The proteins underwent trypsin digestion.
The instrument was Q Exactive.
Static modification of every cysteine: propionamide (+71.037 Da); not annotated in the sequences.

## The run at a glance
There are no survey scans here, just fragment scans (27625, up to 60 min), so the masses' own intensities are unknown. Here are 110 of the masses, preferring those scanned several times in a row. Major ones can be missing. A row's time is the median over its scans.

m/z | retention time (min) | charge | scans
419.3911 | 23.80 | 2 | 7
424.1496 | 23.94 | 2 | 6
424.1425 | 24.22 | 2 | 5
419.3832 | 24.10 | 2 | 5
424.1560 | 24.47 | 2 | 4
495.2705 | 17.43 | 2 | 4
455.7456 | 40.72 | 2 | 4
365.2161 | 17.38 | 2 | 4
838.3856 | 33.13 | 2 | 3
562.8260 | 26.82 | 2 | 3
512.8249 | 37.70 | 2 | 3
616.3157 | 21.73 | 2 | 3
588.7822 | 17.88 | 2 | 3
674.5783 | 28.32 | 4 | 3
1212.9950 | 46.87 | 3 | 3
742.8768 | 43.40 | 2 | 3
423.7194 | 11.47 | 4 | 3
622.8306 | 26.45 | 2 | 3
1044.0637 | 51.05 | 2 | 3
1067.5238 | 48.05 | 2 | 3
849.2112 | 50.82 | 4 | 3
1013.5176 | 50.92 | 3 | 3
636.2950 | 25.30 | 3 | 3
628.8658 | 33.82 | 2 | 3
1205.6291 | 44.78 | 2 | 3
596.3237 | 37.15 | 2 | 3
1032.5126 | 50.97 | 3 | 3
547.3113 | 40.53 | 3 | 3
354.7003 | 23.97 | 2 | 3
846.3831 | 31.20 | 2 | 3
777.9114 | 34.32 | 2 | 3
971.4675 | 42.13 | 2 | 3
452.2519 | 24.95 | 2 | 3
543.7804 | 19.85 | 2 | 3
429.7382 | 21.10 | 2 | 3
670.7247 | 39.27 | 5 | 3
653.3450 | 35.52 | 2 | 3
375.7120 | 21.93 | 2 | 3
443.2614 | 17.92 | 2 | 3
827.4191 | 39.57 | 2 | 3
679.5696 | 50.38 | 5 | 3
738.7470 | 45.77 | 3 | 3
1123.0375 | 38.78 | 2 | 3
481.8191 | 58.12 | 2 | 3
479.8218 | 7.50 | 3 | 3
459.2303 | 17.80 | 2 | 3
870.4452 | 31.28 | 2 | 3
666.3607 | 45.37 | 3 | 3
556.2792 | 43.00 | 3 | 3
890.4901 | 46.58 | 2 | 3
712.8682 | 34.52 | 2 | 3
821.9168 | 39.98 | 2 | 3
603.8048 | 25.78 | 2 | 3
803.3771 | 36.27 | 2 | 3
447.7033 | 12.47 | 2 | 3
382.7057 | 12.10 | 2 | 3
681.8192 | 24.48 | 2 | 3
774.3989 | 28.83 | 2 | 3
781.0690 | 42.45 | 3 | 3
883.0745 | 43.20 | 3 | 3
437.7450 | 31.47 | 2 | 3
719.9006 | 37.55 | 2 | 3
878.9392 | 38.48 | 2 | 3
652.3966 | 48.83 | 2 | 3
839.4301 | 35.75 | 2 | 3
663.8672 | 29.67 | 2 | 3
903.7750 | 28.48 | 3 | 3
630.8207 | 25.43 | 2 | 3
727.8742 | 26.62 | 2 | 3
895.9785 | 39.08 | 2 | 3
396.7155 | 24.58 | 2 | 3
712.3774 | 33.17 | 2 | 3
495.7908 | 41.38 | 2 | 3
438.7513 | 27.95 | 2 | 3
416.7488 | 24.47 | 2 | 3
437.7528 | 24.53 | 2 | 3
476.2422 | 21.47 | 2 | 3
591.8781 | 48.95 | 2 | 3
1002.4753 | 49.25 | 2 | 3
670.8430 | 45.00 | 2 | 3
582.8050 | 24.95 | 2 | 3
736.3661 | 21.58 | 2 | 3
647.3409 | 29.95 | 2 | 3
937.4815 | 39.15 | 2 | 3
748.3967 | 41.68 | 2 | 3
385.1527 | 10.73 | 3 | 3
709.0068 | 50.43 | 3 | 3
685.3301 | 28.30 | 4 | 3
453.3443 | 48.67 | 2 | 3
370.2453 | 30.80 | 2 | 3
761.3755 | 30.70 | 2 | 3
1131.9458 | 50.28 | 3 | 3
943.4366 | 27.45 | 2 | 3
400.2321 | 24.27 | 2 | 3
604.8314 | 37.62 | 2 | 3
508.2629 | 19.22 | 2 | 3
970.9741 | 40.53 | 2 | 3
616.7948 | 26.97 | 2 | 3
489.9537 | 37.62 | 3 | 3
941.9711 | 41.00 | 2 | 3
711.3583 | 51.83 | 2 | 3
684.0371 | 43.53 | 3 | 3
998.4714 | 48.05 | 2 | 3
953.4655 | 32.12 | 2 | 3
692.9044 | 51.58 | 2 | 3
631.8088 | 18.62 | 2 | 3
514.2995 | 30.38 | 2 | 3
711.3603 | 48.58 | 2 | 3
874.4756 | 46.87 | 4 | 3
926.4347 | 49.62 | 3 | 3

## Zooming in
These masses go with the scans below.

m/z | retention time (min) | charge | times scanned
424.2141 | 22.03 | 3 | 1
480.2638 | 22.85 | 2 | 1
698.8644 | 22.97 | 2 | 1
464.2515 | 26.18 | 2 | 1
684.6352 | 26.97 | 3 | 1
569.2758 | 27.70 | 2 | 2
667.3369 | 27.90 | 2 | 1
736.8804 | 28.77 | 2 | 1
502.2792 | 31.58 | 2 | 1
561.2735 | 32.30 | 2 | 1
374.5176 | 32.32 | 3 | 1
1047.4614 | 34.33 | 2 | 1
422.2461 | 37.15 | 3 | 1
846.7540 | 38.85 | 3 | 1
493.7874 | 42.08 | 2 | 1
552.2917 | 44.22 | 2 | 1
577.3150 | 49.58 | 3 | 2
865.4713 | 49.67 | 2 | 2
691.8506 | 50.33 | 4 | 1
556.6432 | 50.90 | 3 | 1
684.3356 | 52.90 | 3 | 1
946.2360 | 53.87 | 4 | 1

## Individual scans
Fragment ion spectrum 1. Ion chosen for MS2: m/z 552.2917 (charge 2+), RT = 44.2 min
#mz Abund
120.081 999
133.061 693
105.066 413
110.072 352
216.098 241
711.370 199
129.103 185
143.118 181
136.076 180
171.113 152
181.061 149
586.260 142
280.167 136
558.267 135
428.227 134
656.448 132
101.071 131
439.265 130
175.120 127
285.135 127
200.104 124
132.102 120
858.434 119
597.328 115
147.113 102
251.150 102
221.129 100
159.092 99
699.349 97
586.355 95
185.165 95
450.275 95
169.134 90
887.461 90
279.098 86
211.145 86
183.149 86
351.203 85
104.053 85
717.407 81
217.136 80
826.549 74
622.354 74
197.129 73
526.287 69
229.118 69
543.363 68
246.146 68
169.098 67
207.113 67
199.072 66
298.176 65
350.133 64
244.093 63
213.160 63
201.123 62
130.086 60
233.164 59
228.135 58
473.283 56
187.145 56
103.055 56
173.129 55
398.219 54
Rank 1: APVTVENFLN (secure, 99%)
Peak identities: 120.081 imm. F, 133.061 y1+, 169.098 b2+, 228.135 y2-H2O+, 229.118 y2-NH3+, 246.146 y2+, 280.167 int. PVT-H2O, 298.176 int. PVT, 351.203 b4-H2O+, 450.275 b5-H2O+, 526.287 int. PVTVE, 597.328 b6+, 711.370 b7+, 858.434 b8+

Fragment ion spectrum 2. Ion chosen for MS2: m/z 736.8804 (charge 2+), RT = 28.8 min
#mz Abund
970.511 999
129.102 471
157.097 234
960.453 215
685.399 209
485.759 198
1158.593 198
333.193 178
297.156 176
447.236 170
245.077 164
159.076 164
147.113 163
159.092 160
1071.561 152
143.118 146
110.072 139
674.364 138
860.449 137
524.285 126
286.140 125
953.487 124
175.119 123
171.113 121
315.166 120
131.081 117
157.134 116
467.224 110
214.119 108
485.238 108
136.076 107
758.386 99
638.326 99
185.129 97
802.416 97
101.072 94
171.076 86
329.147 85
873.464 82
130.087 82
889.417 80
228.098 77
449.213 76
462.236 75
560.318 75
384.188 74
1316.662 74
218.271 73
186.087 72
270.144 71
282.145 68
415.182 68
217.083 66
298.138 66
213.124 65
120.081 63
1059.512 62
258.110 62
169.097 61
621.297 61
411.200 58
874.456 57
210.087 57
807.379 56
Rank 1: GVGTSTPAQNLNWK (secure, 99%)
Peak identities: 101.072 imm. Q, 129.102 a2+, 130.087 y1-NH3+, 131.081 int. GT-CO, 147.113 y1+, 157.097 b2+, 159.076 int. GT, 159.092 imm. W, 169.097 int. PA, 214.119 b3+, 270.144 int. TPA, 286.140 int. STP, 297.156 b4-H2O+, 315.166 b4+, 333.193 y2+, 384.188 b5-H2O+, 411.200 int. PAQN, 447.236 y3+, 485.238 b6-H2O+, 485.759 y8++, 524.285 int. PAQNL, 560.318 y4+, 638.326 int. PAQNLN, 674.364 y5+, 802.416 y6+, 873.464 y7+, 953.487 y8-NH3+, 970.511 y8+, 1071.561 y9+, 1158.593 y10+, 1316.662 y12+

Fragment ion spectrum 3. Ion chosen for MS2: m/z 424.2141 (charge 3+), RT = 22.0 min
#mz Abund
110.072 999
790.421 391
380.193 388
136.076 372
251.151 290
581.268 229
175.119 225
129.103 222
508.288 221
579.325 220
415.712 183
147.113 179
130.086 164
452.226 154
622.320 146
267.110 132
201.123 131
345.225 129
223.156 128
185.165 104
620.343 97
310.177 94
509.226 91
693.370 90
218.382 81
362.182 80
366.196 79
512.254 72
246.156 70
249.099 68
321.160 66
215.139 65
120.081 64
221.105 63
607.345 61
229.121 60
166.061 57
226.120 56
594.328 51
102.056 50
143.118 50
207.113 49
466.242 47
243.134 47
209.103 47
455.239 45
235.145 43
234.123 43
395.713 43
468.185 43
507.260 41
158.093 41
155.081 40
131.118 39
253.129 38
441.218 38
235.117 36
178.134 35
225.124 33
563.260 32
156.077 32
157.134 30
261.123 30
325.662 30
Rank 1: HLEELHAMYK (secure, 99%)
Peak identities: 102.056 imm. E, 110.072 imm. H, 129.103 y1-H2O+, 130.086 y1-NH3+, 136.076 imm. Y, 147.113 y1+, 209.103 int. HA, 215.139 int. LE-CO, 223.156 a2+, 225.124 int. LE-H2O, 243.134 int. LE, 251.151 b2+, 310.177 y2+, 362.182 b3-H2O+, 380.193 b3+, 415.712 b7++, 441.218 y3+, 512.254 y4+, 594.328 a5+, 622.320 b5+
Likely co-fragmented peptide: LHSQDIAYVAR, 3+, precursor 424.90. Ions: 175.119 y1+, 246.156 y2+, 345.225 y3+, 466.242 b4+, 508.288 y4+, 579.325 y5+, 581.268 b5+

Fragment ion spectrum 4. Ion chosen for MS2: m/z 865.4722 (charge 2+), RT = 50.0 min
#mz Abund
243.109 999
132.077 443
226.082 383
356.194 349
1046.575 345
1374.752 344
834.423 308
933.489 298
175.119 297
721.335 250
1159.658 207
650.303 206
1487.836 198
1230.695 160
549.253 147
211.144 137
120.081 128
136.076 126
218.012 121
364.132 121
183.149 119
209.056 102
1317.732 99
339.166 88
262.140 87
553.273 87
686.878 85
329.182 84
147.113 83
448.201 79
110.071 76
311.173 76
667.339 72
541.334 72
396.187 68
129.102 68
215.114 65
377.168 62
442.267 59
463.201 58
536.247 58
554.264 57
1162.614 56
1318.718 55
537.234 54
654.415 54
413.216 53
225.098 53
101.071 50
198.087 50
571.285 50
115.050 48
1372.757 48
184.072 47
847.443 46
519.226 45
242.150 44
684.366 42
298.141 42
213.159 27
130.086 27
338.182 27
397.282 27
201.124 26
Rank 1: NQLGSAIIVLATTADDK (secure, 99%)
Peak identities: 101.071 imm. Q, 129.102 y1-H2O+, 130.086 y1-NH3+, 147.113 y1+, 213.159 int. IV, 215.114 a2+, 225.098 b2-H2O+, 226.082 b2-NH3+, 242.150 int. QL, 243.109 b2+, 262.140 y2+, 329.182 int. LGSA, 338.182 b3-H2O+, 339.166 b3-NH3+, 356.194 b3+, 377.168 y3+, 396.187 b4-NH3+, 397.282 int. AIIV, 413.216 b4+, 448.201 y4+, 549.253 y5+, 553.273 b6-H2O+, 554.264 b6-NH3+, 571.285 b6+, 650.303 y6+, 667.339 b7-NH3+, 684.366 b7+, 721.335 y7+, 834.423 y8+, 933.489 y9+, 1046.575 y10+, 1159.658 y11+, 1230.695 y12+, 1317.732 y13+, 1374.752 y14+, 1487.836 y15+

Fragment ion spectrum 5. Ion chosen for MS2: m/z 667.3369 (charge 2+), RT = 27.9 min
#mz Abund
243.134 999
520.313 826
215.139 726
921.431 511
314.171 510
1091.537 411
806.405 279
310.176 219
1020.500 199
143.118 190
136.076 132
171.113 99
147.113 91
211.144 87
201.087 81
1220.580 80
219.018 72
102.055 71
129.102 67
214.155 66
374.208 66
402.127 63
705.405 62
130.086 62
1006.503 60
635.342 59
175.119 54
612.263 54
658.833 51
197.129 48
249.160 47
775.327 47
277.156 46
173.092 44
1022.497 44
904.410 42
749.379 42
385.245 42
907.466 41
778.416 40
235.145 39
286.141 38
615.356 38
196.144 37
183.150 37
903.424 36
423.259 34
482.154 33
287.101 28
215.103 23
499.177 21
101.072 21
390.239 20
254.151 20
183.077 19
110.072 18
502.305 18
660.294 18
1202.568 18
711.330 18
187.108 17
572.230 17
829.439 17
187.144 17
Rank 1: IEAVDGNDPLYK (secure, 99%)
Peak identities: 102.055 imm. E, 129.102 y1-H2O+, 130.086 y1-NH3+, 136.076 imm. Y, 143.118 int. AV-CO, 147.113 y1+, 171.113 int. AV, 173.092 int. EA-CO, 183.077 int. EA-H2O, 183.150 int. PL-CO, 187.108 int. VD-CO, 201.087 int. EA, 211.144 int. PL, 215.103 int. VD, 215.139 a2+, 243.134 b2+, 249.160 int. LY-CO, 277.156 int. LY, 286.141 int. AVD, 287.101 int. DGN, 310.176 y2+, 314.171 b3+, 374.208 int. PLY, 402.127 int. DGND, 423.259 y3+, 502.305 y4-H2O+, 520.313 y4+, 635.342 y5+, 749.379 y6+, 806.405 y7+, 903.424 y8-H2O+, 904.410 y8-NH3+, 921.431 y8+, 1020.500 y9+, 1091.537 y10+, 1202.568 y11-H2O+, 1220.580 y11+
Likely co-fragmented peptide: QIADEYQQALR, 2+, precursor 667.84. Ions: 175.119 y1+, 615.356 y5+, 778.416 y6+, 907.466 y7+, 1022.497 y8+

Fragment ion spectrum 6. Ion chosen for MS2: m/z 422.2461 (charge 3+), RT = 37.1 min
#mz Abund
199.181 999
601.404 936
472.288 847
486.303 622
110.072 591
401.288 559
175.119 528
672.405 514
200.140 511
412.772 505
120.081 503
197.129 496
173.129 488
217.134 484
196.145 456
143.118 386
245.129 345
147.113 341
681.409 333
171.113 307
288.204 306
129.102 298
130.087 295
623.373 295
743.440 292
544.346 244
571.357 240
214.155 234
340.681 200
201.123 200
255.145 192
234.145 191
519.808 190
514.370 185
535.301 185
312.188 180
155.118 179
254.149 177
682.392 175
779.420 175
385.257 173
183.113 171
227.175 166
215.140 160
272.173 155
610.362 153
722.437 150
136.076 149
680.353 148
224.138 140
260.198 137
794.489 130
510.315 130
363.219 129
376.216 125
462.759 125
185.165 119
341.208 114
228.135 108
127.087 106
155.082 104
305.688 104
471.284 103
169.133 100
Rank 1: NLLAMVHPTLR (secure, 99%)
Peak identities: 110.072 imm. H, 175.119 y1+, 200.140 a2+, 228.135 b2+, 288.204 y2+, 312.188 y5++, 462.759 y8++, 486.303 y4+, 623.373 y5+, 722.437 y6+, 779.420 b7+
Likely co-fragmented peptide: VATVSLPR, 2+, precursor 421.76. Ions: 171.113 b2+, 272.173 y2+, 385.257 y3+, 472.288 y4+, 571.357 y5+, 672.405 y6+, 743.440 y7+

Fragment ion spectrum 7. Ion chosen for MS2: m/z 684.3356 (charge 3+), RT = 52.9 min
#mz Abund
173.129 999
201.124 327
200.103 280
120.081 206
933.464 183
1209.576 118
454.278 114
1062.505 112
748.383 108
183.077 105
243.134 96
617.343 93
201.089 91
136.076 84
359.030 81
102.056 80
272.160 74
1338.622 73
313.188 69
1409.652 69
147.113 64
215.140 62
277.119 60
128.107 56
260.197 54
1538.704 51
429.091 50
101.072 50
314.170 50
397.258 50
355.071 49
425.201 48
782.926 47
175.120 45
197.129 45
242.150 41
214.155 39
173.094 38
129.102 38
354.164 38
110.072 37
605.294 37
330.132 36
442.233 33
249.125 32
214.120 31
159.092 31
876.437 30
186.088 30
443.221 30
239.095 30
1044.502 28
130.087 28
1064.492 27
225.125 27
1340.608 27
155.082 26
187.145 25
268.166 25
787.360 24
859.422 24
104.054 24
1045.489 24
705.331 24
Rank 1: SIAQLEAEFEGQMYGHLK (secure, 99%)
Peak identities: 101.072 imm. Q, 102.056 imm. E, 104.054 imm. M, 110.072 imm. H, 120.081 imm. F, 129.102 y1-H2O+, 130.087 y1-NH3+, 136.076 imm. Y, 147.113 y1+, 173.094 int. EA-CO, 173.129 a2+, 183.077 int. EA-H2O, 186.088 int. GQ, 200.103 int. AQ, 201.089 int. EA, 201.124 b2+, 214.155 int. QL-CO, 215.140 int. LE-CO, 225.125 int. LE-H2O, 242.150 int. QL, 243.134 int. LE, 249.125 int. EF-CO, 260.197 y2+, 272.160 b3+, 277.119 int. EF, 313.188 int. IAQ, 314.170 int. LEA, 330.132 int. EAE, 397.258 y3+, 442.233 int. AQLE, 454.278 y4+, 605.294 y10++, 617.343 y5+, 705.331 y12++, 748.383 y6+, 859.422 y7-NH3+, 876.437 y7+, 933.464 y8+, 1044.502 y9-H2O+, 1045.489 y9-NH3+, 1062.505 y9+, 1209.576 y10+, 1338.622 y11+, 1409.652 y12+, 1538.704 y13+

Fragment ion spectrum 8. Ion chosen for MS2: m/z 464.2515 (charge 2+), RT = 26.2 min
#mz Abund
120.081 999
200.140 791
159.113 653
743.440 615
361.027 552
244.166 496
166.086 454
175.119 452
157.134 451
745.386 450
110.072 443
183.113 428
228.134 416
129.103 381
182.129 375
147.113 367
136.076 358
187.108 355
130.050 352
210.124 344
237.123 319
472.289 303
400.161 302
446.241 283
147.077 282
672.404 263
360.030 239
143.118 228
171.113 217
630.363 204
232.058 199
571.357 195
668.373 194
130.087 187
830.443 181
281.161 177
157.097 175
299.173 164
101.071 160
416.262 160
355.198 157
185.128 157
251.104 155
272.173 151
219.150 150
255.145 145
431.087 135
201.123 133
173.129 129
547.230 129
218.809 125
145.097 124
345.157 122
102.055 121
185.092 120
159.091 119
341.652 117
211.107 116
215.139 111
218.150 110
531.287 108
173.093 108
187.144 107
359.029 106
Rank 1: PSAWIEPK (uncertain, 50%)
Peak identities: 102.055 imm. E, 129.103 y1-H2O+, 130.087 y1-NH3+, 147.113 y1+, 157.097 a2+, 159.091 imm. W, 185.092 b2+, 228.134 a3+, 244.166 y2+, 355.198 y3-H2O+, 830.443 y7+

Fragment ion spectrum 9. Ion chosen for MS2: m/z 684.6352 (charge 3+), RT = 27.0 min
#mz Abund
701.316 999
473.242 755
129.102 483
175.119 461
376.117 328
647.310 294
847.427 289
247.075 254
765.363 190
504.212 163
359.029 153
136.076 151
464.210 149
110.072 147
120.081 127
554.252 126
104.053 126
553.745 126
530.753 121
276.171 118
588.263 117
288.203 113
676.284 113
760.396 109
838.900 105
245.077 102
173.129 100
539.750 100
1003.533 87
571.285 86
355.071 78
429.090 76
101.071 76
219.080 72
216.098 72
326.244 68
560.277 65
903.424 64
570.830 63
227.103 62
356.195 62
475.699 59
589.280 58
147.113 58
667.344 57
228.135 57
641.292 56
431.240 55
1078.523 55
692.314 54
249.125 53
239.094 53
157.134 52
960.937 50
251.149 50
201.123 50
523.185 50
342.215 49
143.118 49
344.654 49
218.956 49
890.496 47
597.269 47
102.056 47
Rank 1: MDEFKPEDDLRPDSSDR (probable, 90%)
Peak identities: 102.056 imm. E, 104.053 imm. M, 120.081 imm. F, 175.119 y1+, 219.080 a2+, 227.103 int. PE, 245.077 int. DE, 247.075 b2+, 276.171 int. FK, 376.117 b3+, 464.210 y4+, 473.242 y8++, 523.185 b4+, 530.753 y9++, 588.263 y10++, 676.284 y6+, 692.314 y12-H2O++, 701.316 y12++, 765.363 y13++, 838.900 y14++, 903.424 y15++, 960.937 y16++

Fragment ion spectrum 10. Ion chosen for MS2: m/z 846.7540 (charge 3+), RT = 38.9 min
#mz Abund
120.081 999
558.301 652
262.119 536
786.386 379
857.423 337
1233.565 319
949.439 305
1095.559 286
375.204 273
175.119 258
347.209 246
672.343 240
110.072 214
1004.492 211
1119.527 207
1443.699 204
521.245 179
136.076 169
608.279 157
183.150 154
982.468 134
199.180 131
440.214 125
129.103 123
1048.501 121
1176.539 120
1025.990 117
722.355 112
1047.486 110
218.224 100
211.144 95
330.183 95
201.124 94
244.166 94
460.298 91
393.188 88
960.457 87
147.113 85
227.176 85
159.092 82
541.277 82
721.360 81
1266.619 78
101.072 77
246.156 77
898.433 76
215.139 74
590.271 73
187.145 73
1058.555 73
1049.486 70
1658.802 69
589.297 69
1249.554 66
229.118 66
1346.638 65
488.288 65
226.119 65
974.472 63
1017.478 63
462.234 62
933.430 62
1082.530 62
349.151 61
Rank 1: GGFLLSPAHSGAPLGGDFANNPNTAR (secure, 99%)
Peak identities: 110.072 imm. H, 120.081 imm. F, 175.119 y1+, 183.150 int. PL-CO, 199.180 int. LL-CO, 201.124 int. LS, 211.144 int. PL, 226.119 int. GAP, 227.176 int. LL, 246.156 y2+, 262.119 b3+, 347.209 a4+, 375.204 b4+, 393.188 int. SPAH, 440.214 int. PLGGD, 488.288 b5+, 521.245 int. PAHSGA, 541.277 y5-NH3+, 558.301 y5+, 608.279 y12-H2O++, 672.343 y6+, 722.355 y14++, 786.386 y7+, 857.423 y8+, 898.433 y18++, 982.468 y20++, 1004.492 y9+, 1017.478 y21-NH3++, 1025.990 y21++, 1082.530 y22++, 1095.559 b12+, 1119.527 y10+, 1176.539 y11+, 1233.565 y12+, 1346.638 y13+, 1443.699 y14+, 1658.802 y17+

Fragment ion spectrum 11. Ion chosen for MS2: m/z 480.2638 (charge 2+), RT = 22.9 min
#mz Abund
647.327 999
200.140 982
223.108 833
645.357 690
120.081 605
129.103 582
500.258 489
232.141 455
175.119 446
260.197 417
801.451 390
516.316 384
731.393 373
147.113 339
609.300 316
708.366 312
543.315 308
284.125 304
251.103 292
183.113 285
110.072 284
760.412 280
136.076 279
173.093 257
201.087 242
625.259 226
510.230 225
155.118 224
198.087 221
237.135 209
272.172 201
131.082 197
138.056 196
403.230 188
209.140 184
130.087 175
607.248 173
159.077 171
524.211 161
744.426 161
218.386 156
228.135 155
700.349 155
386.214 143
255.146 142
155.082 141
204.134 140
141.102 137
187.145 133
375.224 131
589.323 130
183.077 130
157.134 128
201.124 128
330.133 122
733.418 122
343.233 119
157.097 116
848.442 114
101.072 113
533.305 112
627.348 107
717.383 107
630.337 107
Rank 1: ASGVELVER (probable, 95%) / TNVELQQK (outside chance, 5%)
The evidence is split between these peptides.
Peak identities for the first candidate: 131.082 a2+, 159.077 b2+, 175.119 y1+, 198.087 b3-H2O+, 403.230 y3+, 516.316 y4+, 627.348 y5-H2O+, 645.357 y5+, 744.426 y6+, 801.451 y7+

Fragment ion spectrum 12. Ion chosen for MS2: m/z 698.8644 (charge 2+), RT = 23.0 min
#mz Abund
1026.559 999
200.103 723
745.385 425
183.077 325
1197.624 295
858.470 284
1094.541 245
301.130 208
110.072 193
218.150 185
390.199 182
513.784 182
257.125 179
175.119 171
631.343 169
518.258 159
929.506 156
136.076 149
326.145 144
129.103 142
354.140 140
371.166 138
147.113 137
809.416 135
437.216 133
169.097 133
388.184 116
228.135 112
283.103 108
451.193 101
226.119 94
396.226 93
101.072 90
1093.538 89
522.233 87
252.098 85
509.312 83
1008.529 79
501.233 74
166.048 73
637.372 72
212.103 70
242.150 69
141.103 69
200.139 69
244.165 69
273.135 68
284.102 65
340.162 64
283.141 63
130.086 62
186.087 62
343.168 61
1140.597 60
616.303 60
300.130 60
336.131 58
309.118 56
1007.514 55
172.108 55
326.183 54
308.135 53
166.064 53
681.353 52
Rank 1: not identified

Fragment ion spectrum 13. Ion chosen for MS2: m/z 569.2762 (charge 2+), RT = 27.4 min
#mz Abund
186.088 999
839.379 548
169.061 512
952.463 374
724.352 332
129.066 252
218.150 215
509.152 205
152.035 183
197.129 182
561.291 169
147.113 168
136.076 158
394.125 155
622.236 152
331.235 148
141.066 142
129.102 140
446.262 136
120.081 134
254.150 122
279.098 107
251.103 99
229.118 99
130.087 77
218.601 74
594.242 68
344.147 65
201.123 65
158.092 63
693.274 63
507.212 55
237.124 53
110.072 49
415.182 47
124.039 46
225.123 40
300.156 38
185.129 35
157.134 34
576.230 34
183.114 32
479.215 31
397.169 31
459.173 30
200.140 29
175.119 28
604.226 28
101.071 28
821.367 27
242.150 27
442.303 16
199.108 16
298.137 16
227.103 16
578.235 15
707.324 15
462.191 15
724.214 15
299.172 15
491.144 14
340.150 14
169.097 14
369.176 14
Rank 1: GQIDYDDLAK (secure, 99%)
Peak identities: 101.071 imm. Q, 129.102 y1-H2O+, 130.087 y1-NH3+, 136.076 imm. Y, 147.113 y1+, 157.134 int. LA-CO, 158.092 a2+, 169.061 b2-NH3+, 185.129 int. LA, 186.088 b2+, 200.140 y2-H2O+, 201.123 y2-NH3+, 218.150 y2+, 229.118 int. ID, 242.150 int. QI, 251.103 int. DY-CO, 279.098 int. DY, 299.172 b3+, 300.156 int. DLA, 331.235 y3+, 344.147 int. DDL, 394.125 int. DYD, 397.169 b4-NH3+, 415.182 int. DDLA, 446.262 y4+, 507.212 int. IDYD, 509.152 int. DYDD, 561.291 y5+, 707.324 y6-NH3+, 724.352 y6+, 821.367 y7-H2O+, 839.379 y7+, 952.463 y8+

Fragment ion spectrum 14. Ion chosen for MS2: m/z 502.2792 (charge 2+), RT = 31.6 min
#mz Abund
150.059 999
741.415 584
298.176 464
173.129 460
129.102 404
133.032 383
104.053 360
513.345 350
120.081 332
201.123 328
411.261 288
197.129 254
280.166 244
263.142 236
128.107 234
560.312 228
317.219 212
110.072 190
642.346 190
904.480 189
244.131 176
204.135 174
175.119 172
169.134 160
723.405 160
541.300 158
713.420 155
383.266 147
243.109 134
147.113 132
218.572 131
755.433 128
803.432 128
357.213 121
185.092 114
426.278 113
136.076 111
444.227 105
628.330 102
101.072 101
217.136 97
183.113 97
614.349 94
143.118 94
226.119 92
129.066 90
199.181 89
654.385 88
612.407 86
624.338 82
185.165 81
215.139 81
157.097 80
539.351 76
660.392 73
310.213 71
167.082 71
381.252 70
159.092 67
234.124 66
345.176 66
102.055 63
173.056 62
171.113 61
Rank 1: VTDKPSLLM (secure, 99%)
Peak identities: 104.053 imm. M, 150.059 y1+, 173.129 a2+, 183.113 b2-H2O+, 201.123 b2+, 263.142 y2+, 280.166 int. PSL-H2O, 298.176 int. PSL, 345.176 int. TDK, 411.261 int. PSLL, 444.227 y8-NH3++, 541.300 b5+, 560.312 y5+, 628.330 b6+, 713.420 a7+, 723.405 b7-H2O+, 741.415 b7+, 803.432 y7+, 904.480 y8+

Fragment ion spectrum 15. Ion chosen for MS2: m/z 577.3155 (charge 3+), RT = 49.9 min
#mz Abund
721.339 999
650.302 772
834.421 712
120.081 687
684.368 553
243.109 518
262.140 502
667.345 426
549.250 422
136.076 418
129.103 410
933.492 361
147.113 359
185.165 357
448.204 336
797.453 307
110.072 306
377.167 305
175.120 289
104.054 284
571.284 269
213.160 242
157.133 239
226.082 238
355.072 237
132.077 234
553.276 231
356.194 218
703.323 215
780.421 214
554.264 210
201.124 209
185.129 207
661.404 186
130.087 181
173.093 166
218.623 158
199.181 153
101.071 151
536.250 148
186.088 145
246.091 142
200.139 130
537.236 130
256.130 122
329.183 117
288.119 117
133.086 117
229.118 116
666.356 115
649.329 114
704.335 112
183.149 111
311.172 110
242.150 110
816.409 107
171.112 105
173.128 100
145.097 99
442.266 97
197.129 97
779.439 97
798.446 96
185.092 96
The same neutral mass as scan 4, in a different charge state and at about the same time. The peaks in common include scan 4's y2+, y3+, y4+, y5+, y6+, y7+, y8+ and y9+.
Rank 1: NQLGSAIIVLATTADDK (secure, 99%)
Peak identities: 101.071 imm. Q, 129.103 y1-H2O+, 130.087 y1-NH3+, 145.097 int. AT-CO, 147.113 y1+, 157.133 int. AI-CO, 171.112 int. LG, 173.093 int. AT, 185.129 int. AI, 185.165 int. IV-CO, 213.160 int. IV, 226.082 b2-NH3+, 242.150 int. QL, 243.109 b2+, 262.140 y2+, 288.119 int. TAD, 329.183 int. LGSA, 356.194 b3+, 377.167 y3+, 448.204 y4+, 549.250 y5+, 553.276 b6-H2O+, 571.284 b6+, 650.302 y6+, 666.356 b7-H2O+, 667.345 b7-NH3+, 684.368 b7+, 703.323 y7-H2O+, 721.339 y7+, 779.439 b8-H2O+, 780.421 b8-NH3+, 797.453 b8+, 816.409 y8-H2O+, 834.421 y8+, 933.492 y9+

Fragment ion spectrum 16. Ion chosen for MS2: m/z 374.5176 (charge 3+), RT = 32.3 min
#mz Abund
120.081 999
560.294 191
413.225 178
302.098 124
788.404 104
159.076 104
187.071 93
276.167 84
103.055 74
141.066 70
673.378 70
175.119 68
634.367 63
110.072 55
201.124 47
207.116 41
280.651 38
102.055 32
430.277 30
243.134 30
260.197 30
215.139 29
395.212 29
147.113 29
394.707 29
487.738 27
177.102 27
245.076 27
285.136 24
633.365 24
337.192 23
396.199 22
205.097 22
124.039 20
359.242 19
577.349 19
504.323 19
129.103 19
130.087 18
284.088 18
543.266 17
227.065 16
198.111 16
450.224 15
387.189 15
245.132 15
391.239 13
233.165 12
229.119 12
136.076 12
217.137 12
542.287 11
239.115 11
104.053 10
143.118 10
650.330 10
Rank 1: FGEDLFHTR (secure, 99%)
Peak identities: 102.055 imm. E, 110.072 imm. H, 120.081 imm. F, 159.076 int. GE-CO, 175.119 y1+, 177.102 a2+, 187.071 int. GE, 198.111 y3-H2O++, 201.124 int. DL-CO, 205.097 b2+, 207.116 y3++, 227.065 int. ED-H2O, 229.119 int. DL, 239.115 int. HT, 245.076 int. ED, 276.167 y2+, 280.651 y4++, 284.088 int. GED-H2O, 285.136 int. FH, 302.098 int. GED, 337.192 y5++, 394.707 y6++, 395.212 y3-H2O+, 396.199 y3-NH3+, 413.225 y3+, 450.224 y7-H2O++, 487.738 y8++, 542.287 y4-H2O+, 543.266 y4-NH3+, 560.294 y4+, 673.378 y5+, 788.404 y6+

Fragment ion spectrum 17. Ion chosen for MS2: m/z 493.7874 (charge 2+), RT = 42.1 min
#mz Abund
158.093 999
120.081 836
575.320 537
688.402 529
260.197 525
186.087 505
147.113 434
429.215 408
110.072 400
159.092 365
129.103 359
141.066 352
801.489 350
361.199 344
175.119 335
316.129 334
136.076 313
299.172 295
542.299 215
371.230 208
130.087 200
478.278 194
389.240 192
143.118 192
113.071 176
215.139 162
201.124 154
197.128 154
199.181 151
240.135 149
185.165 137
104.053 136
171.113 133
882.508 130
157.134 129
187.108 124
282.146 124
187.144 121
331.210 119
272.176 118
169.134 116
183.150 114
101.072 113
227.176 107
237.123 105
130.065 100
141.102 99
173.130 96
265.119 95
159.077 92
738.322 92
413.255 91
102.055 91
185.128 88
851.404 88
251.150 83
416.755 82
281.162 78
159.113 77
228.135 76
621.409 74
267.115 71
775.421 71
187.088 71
Rank 1: NALLWEIK (secure, 99%)
Peak identities: 102.055 imm. E, 129.103 y1-H2O+, 130.087 y1-NH3+, 147.113 y1+, 158.093 a2+, 159.092 imm. W, 186.087 b2+, 260.197 y2+, 281.162 b3-H2O+, 282.146 b3-NH3+, 299.172 b3+, 371.230 y3-H2O+, 389.240 y3+, 413.255 int. LLW, 429.215 int. LWE, 542.299 int. LLWE, 575.320 y4+, 688.402 y5+, 801.489 y6+

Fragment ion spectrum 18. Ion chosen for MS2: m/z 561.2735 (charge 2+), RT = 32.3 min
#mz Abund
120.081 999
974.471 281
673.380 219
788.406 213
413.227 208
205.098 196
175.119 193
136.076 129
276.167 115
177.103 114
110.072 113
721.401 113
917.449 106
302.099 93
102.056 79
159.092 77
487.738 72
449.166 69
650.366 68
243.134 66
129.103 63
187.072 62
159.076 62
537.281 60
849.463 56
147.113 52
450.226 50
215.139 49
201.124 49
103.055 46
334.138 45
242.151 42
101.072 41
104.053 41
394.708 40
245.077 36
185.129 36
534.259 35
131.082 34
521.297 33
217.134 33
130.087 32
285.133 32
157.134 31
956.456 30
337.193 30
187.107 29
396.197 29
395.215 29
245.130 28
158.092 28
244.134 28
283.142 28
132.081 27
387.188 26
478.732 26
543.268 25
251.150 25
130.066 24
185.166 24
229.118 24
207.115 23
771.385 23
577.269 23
Same neutral mass as scan 16, at another charge and at about the same time. The peaks in common include scan 16's y1+, y2+, y3+, y5+, y5++, y6+, y6++ and y8++.
Rank 1: FGEDLFHTR (secure, 99%)
Peak identities: 102.056 imm. E, 110.072 imm. H, 120.081 imm. F, 158.092 y1-NH3+, 159.076 int. GE-CO, 175.119 y1+, 177.103 a2+, 187.072 int. GE, 201.124 int. DL-CO, 205.098 b2+, 229.118 int. DL, 245.077 int. ED, 276.167 y2+, 285.133 int. FH, 302.099 int. GED, 334.138 b3+, 337.193 y5++, 394.708 y6++, 395.215 y3-H2O+, 396.197 y3-NH3+, 413.227 y3+, 449.166 b4+, 450.226 y7-H2O++, 478.732 y8-H2O++, 487.738 y8++, 543.268 y4-NH3+, 673.380 y5+, 771.385 y6-NH3+, 788.406 y6+, 917.449 y7+, 956.456 y8-H2O+, 974.471 y8+

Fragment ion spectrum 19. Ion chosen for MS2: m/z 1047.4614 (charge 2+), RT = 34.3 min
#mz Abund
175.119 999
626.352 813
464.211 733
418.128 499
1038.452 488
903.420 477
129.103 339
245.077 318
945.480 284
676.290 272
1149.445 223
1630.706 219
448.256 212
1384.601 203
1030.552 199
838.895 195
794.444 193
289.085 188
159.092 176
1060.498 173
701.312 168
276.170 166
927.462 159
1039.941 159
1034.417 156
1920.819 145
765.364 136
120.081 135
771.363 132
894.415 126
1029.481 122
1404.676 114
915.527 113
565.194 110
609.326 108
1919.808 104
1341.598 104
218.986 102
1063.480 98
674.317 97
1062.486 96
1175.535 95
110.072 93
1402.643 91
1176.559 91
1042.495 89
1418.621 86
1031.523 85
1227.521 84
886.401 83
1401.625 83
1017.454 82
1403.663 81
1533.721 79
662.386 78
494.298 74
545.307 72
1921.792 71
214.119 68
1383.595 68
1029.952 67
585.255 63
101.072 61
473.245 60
Relative to scan 9, this peptide measures about 42.02 Da heavier. The peaks in common include that scan's y1+, y4+, y6+, y8++, y12++, y13++, y14++ and y15++.
Rank 1: (+42.01)-MDEFKPEDDLRPDSSDR (secure, 99%)
Peak identities: 120.081 imm. F, 175.119 y1+, 245.077 int. DE, 276.170 int. FK, 289.085 b2+, 418.128 b3+, 464.211 y4+, 473.245 y8++, 565.194 b4+, 676.290 y6+, 701.312 y12++, 765.364 y13++, 838.895 y14++, 894.415 y15-H2O++, 903.420 y15++, 927.462 y8-H2O+, 945.480 y8+, 1034.417 b8+, 1038.452 p-H2O++, 1042.495 y9-H2O+, 1060.498 y9+, 1149.445 b9+, 1175.535 y10+, 1383.595 y12-H2O+, 1384.601 y12-NH3+, 1401.625 y12+, 1418.621 b11+, 1630.706 b13+, 1919.808 b16+, 1920.819 b16+ M+1

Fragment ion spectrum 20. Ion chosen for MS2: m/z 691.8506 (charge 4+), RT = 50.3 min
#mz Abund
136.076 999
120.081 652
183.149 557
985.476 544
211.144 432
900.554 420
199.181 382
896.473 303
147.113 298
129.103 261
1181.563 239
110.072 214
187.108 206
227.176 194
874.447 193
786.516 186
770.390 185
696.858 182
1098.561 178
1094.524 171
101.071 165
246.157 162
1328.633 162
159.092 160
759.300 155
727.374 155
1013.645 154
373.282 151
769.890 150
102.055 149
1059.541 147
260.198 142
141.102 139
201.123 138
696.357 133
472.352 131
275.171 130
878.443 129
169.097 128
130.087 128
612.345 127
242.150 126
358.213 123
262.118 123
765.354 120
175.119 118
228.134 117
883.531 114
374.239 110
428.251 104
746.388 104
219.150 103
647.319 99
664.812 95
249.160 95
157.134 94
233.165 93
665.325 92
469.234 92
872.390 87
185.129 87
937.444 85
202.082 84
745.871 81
Rank 1: LLFGHSSAGDLQPLFSGYFDTHVGAK (secure, 99%)
Peak identities: 101.071 imm. Q, 110.072 imm. H, 120.081 imm. F, 129.103 y1-H2O+, 130.087 y1-NH3+, 136.076 imm. Y, 147.113 y1+, 183.149 int. PL-CO, 199.181 a2+, 201.123 y2-NH3+, 211.144 int. PL, 227.176 b2+, 228.134 int. VGA, 242.150 int. LQ, 275.171 y3+, 358.213 int. PLF, 374.239 b3+, 612.345 y6+, 664.812 y12++, 727.374 y7+, 769.890 y14++, 770.390 y14++ M+1, 874.447 y8+, 937.444 b18-NH3++, 985.476 b10+, 1094.524 y10+, 1098.561 b11+, 1181.563 y11+, 1328.633 y12+

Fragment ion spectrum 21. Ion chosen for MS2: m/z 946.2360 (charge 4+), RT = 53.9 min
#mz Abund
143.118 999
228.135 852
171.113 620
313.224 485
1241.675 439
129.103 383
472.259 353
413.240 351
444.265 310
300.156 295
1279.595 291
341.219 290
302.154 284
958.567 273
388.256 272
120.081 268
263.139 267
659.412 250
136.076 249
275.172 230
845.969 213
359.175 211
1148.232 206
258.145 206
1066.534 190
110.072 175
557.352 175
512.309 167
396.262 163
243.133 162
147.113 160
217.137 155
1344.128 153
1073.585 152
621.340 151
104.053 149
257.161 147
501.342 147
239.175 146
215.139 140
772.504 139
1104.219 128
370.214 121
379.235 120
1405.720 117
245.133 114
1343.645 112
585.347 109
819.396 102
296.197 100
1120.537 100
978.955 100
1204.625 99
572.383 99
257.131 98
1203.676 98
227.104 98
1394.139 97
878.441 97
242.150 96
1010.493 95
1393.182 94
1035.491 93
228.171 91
Rank 1: GLGLMIGIEIVKPNEAQDHMGCYPADGELSALLQK (secure, 99%)
Peak identities: 104.053 imm. M, 110.072 imm. H, 129.103 y1-H2O+, 136.076 imm. Y, 143.118 a2+, 147.113 y1+, 171.113 b2+, 215.139 int. IE-CO, 217.137 int. LM-CO, 228.135 b3+, 228.171 int. VK, 242.150 int. LQ, 243.133 int. IE, 245.133 int. LM, 257.161 y2-H2O+, 258.145 y2-NH3+, 275.172 y2+, 300.156 int. GIE, 302.154 int. GLM, 313.224 a4+, 341.219 b4+, 388.256 y3+, 413.240 int. IGIE, 444.265 a5+, 472.259 b5+, 501.342 y4+, 557.352 a6+, 572.383 y5+, 585.347 b6+, 621.340 y12++, 659.412 y6+, 772.504 y7+, 958.567 y9+, 1066.534 y29+++, 1073.585 y10+, 1104.219 y30+++, 1204.625 y33+++, 1241.675 y12+, 1279.595 y23++, 1343.645 y24++, 1393.182 y25++

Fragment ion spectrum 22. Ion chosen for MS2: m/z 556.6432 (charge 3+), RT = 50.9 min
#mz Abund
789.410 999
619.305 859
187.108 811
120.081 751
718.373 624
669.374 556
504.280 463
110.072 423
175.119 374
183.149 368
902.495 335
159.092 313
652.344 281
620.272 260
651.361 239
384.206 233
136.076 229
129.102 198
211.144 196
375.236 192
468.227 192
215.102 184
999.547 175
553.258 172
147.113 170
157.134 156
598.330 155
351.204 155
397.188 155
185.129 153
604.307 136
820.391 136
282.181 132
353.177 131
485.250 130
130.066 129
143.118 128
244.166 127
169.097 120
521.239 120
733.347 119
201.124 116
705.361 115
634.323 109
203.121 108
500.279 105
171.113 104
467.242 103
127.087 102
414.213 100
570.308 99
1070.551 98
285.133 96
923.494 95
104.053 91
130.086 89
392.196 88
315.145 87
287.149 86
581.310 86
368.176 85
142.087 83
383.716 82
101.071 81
Rank 1: QWVALAPLAVDESLR (secure, 99%)
Peak identities: 101.071 a1+, 143.118 int. VA-CO, 157.134 int. AL-CO, 159.092 imm. W, 169.097 int. AP, 171.113 int. VA, 175.119 y1+, 183.149 int. PL-CO, 185.129 int. AL, 187.108 int. VD-CO, 201.124 int. SL, 211.144 int. PL, 215.102 int. VD, 282.181 int. LAP, 287.149 a2+, 315.145 b2+, 375.236 y3+, 397.188 b3-NH3+, 414.213 b3+, 467.242 b4-H2O+, 468.227 b4-NH3+, 485.250 b4+, 500.279 y9++, 504.280 y4+, 581.310 b5-NH3+, 598.330 b5+, 619.305 y5+, 651.361 b6-H2O+, 652.344 b6-NH3+, 669.374 b6+, 718.373 y6+, 789.410 y7+, 902.495 y8+, 999.547 y9+
Likely co-fragmented peptide: MVHHDIIDAIENMK, 3+, precursor 555.94. Ions: 147.113 y1+, 368.176 b3+, 392.196 y3+, 521.239 y4+, 634.323 y5+, 705.361 y6+, 733.347 b6+, 820.391 y7+

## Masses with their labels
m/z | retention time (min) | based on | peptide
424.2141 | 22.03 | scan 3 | HLEELHAMYK
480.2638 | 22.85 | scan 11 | ASGVELVER
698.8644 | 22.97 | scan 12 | not assigned
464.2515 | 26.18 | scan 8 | PSAWIEPK (uncertain)
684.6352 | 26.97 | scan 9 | MDEFKPEDDLRPDSSDR
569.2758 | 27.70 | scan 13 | GQIDYDDLAK
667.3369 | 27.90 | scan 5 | IEAVDGNDPLYK
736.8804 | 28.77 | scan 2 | GVGTSTPAQNLNWK
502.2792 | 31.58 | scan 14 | VTDKPSLLM
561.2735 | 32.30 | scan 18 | FGEDLFHTR
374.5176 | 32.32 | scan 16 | FGEDLFHTR
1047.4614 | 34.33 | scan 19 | (+42.01)-MDEFKPEDDLRPDSSDR
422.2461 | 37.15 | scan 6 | NLLAMVHPTLR
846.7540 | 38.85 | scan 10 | GGFLLSPAHSGAPLGGDFANNPNTAR
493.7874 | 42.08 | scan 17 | NALLWEIK
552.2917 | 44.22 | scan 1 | APVTVENFLN
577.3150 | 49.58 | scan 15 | NQLGSAIIVLATTADDK
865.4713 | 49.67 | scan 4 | NQLGSAIIVLATTADDK
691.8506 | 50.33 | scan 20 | LLFGHSSAGDLQPLFSGYFDTHVGAK
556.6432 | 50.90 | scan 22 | QWVALAPLAVDESLR
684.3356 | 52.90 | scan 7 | SIAQLEAEFEGQMYGHLK
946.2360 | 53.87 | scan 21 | GLGLMIGIEIVKPNEAQDHMGCYPADGELSALLQK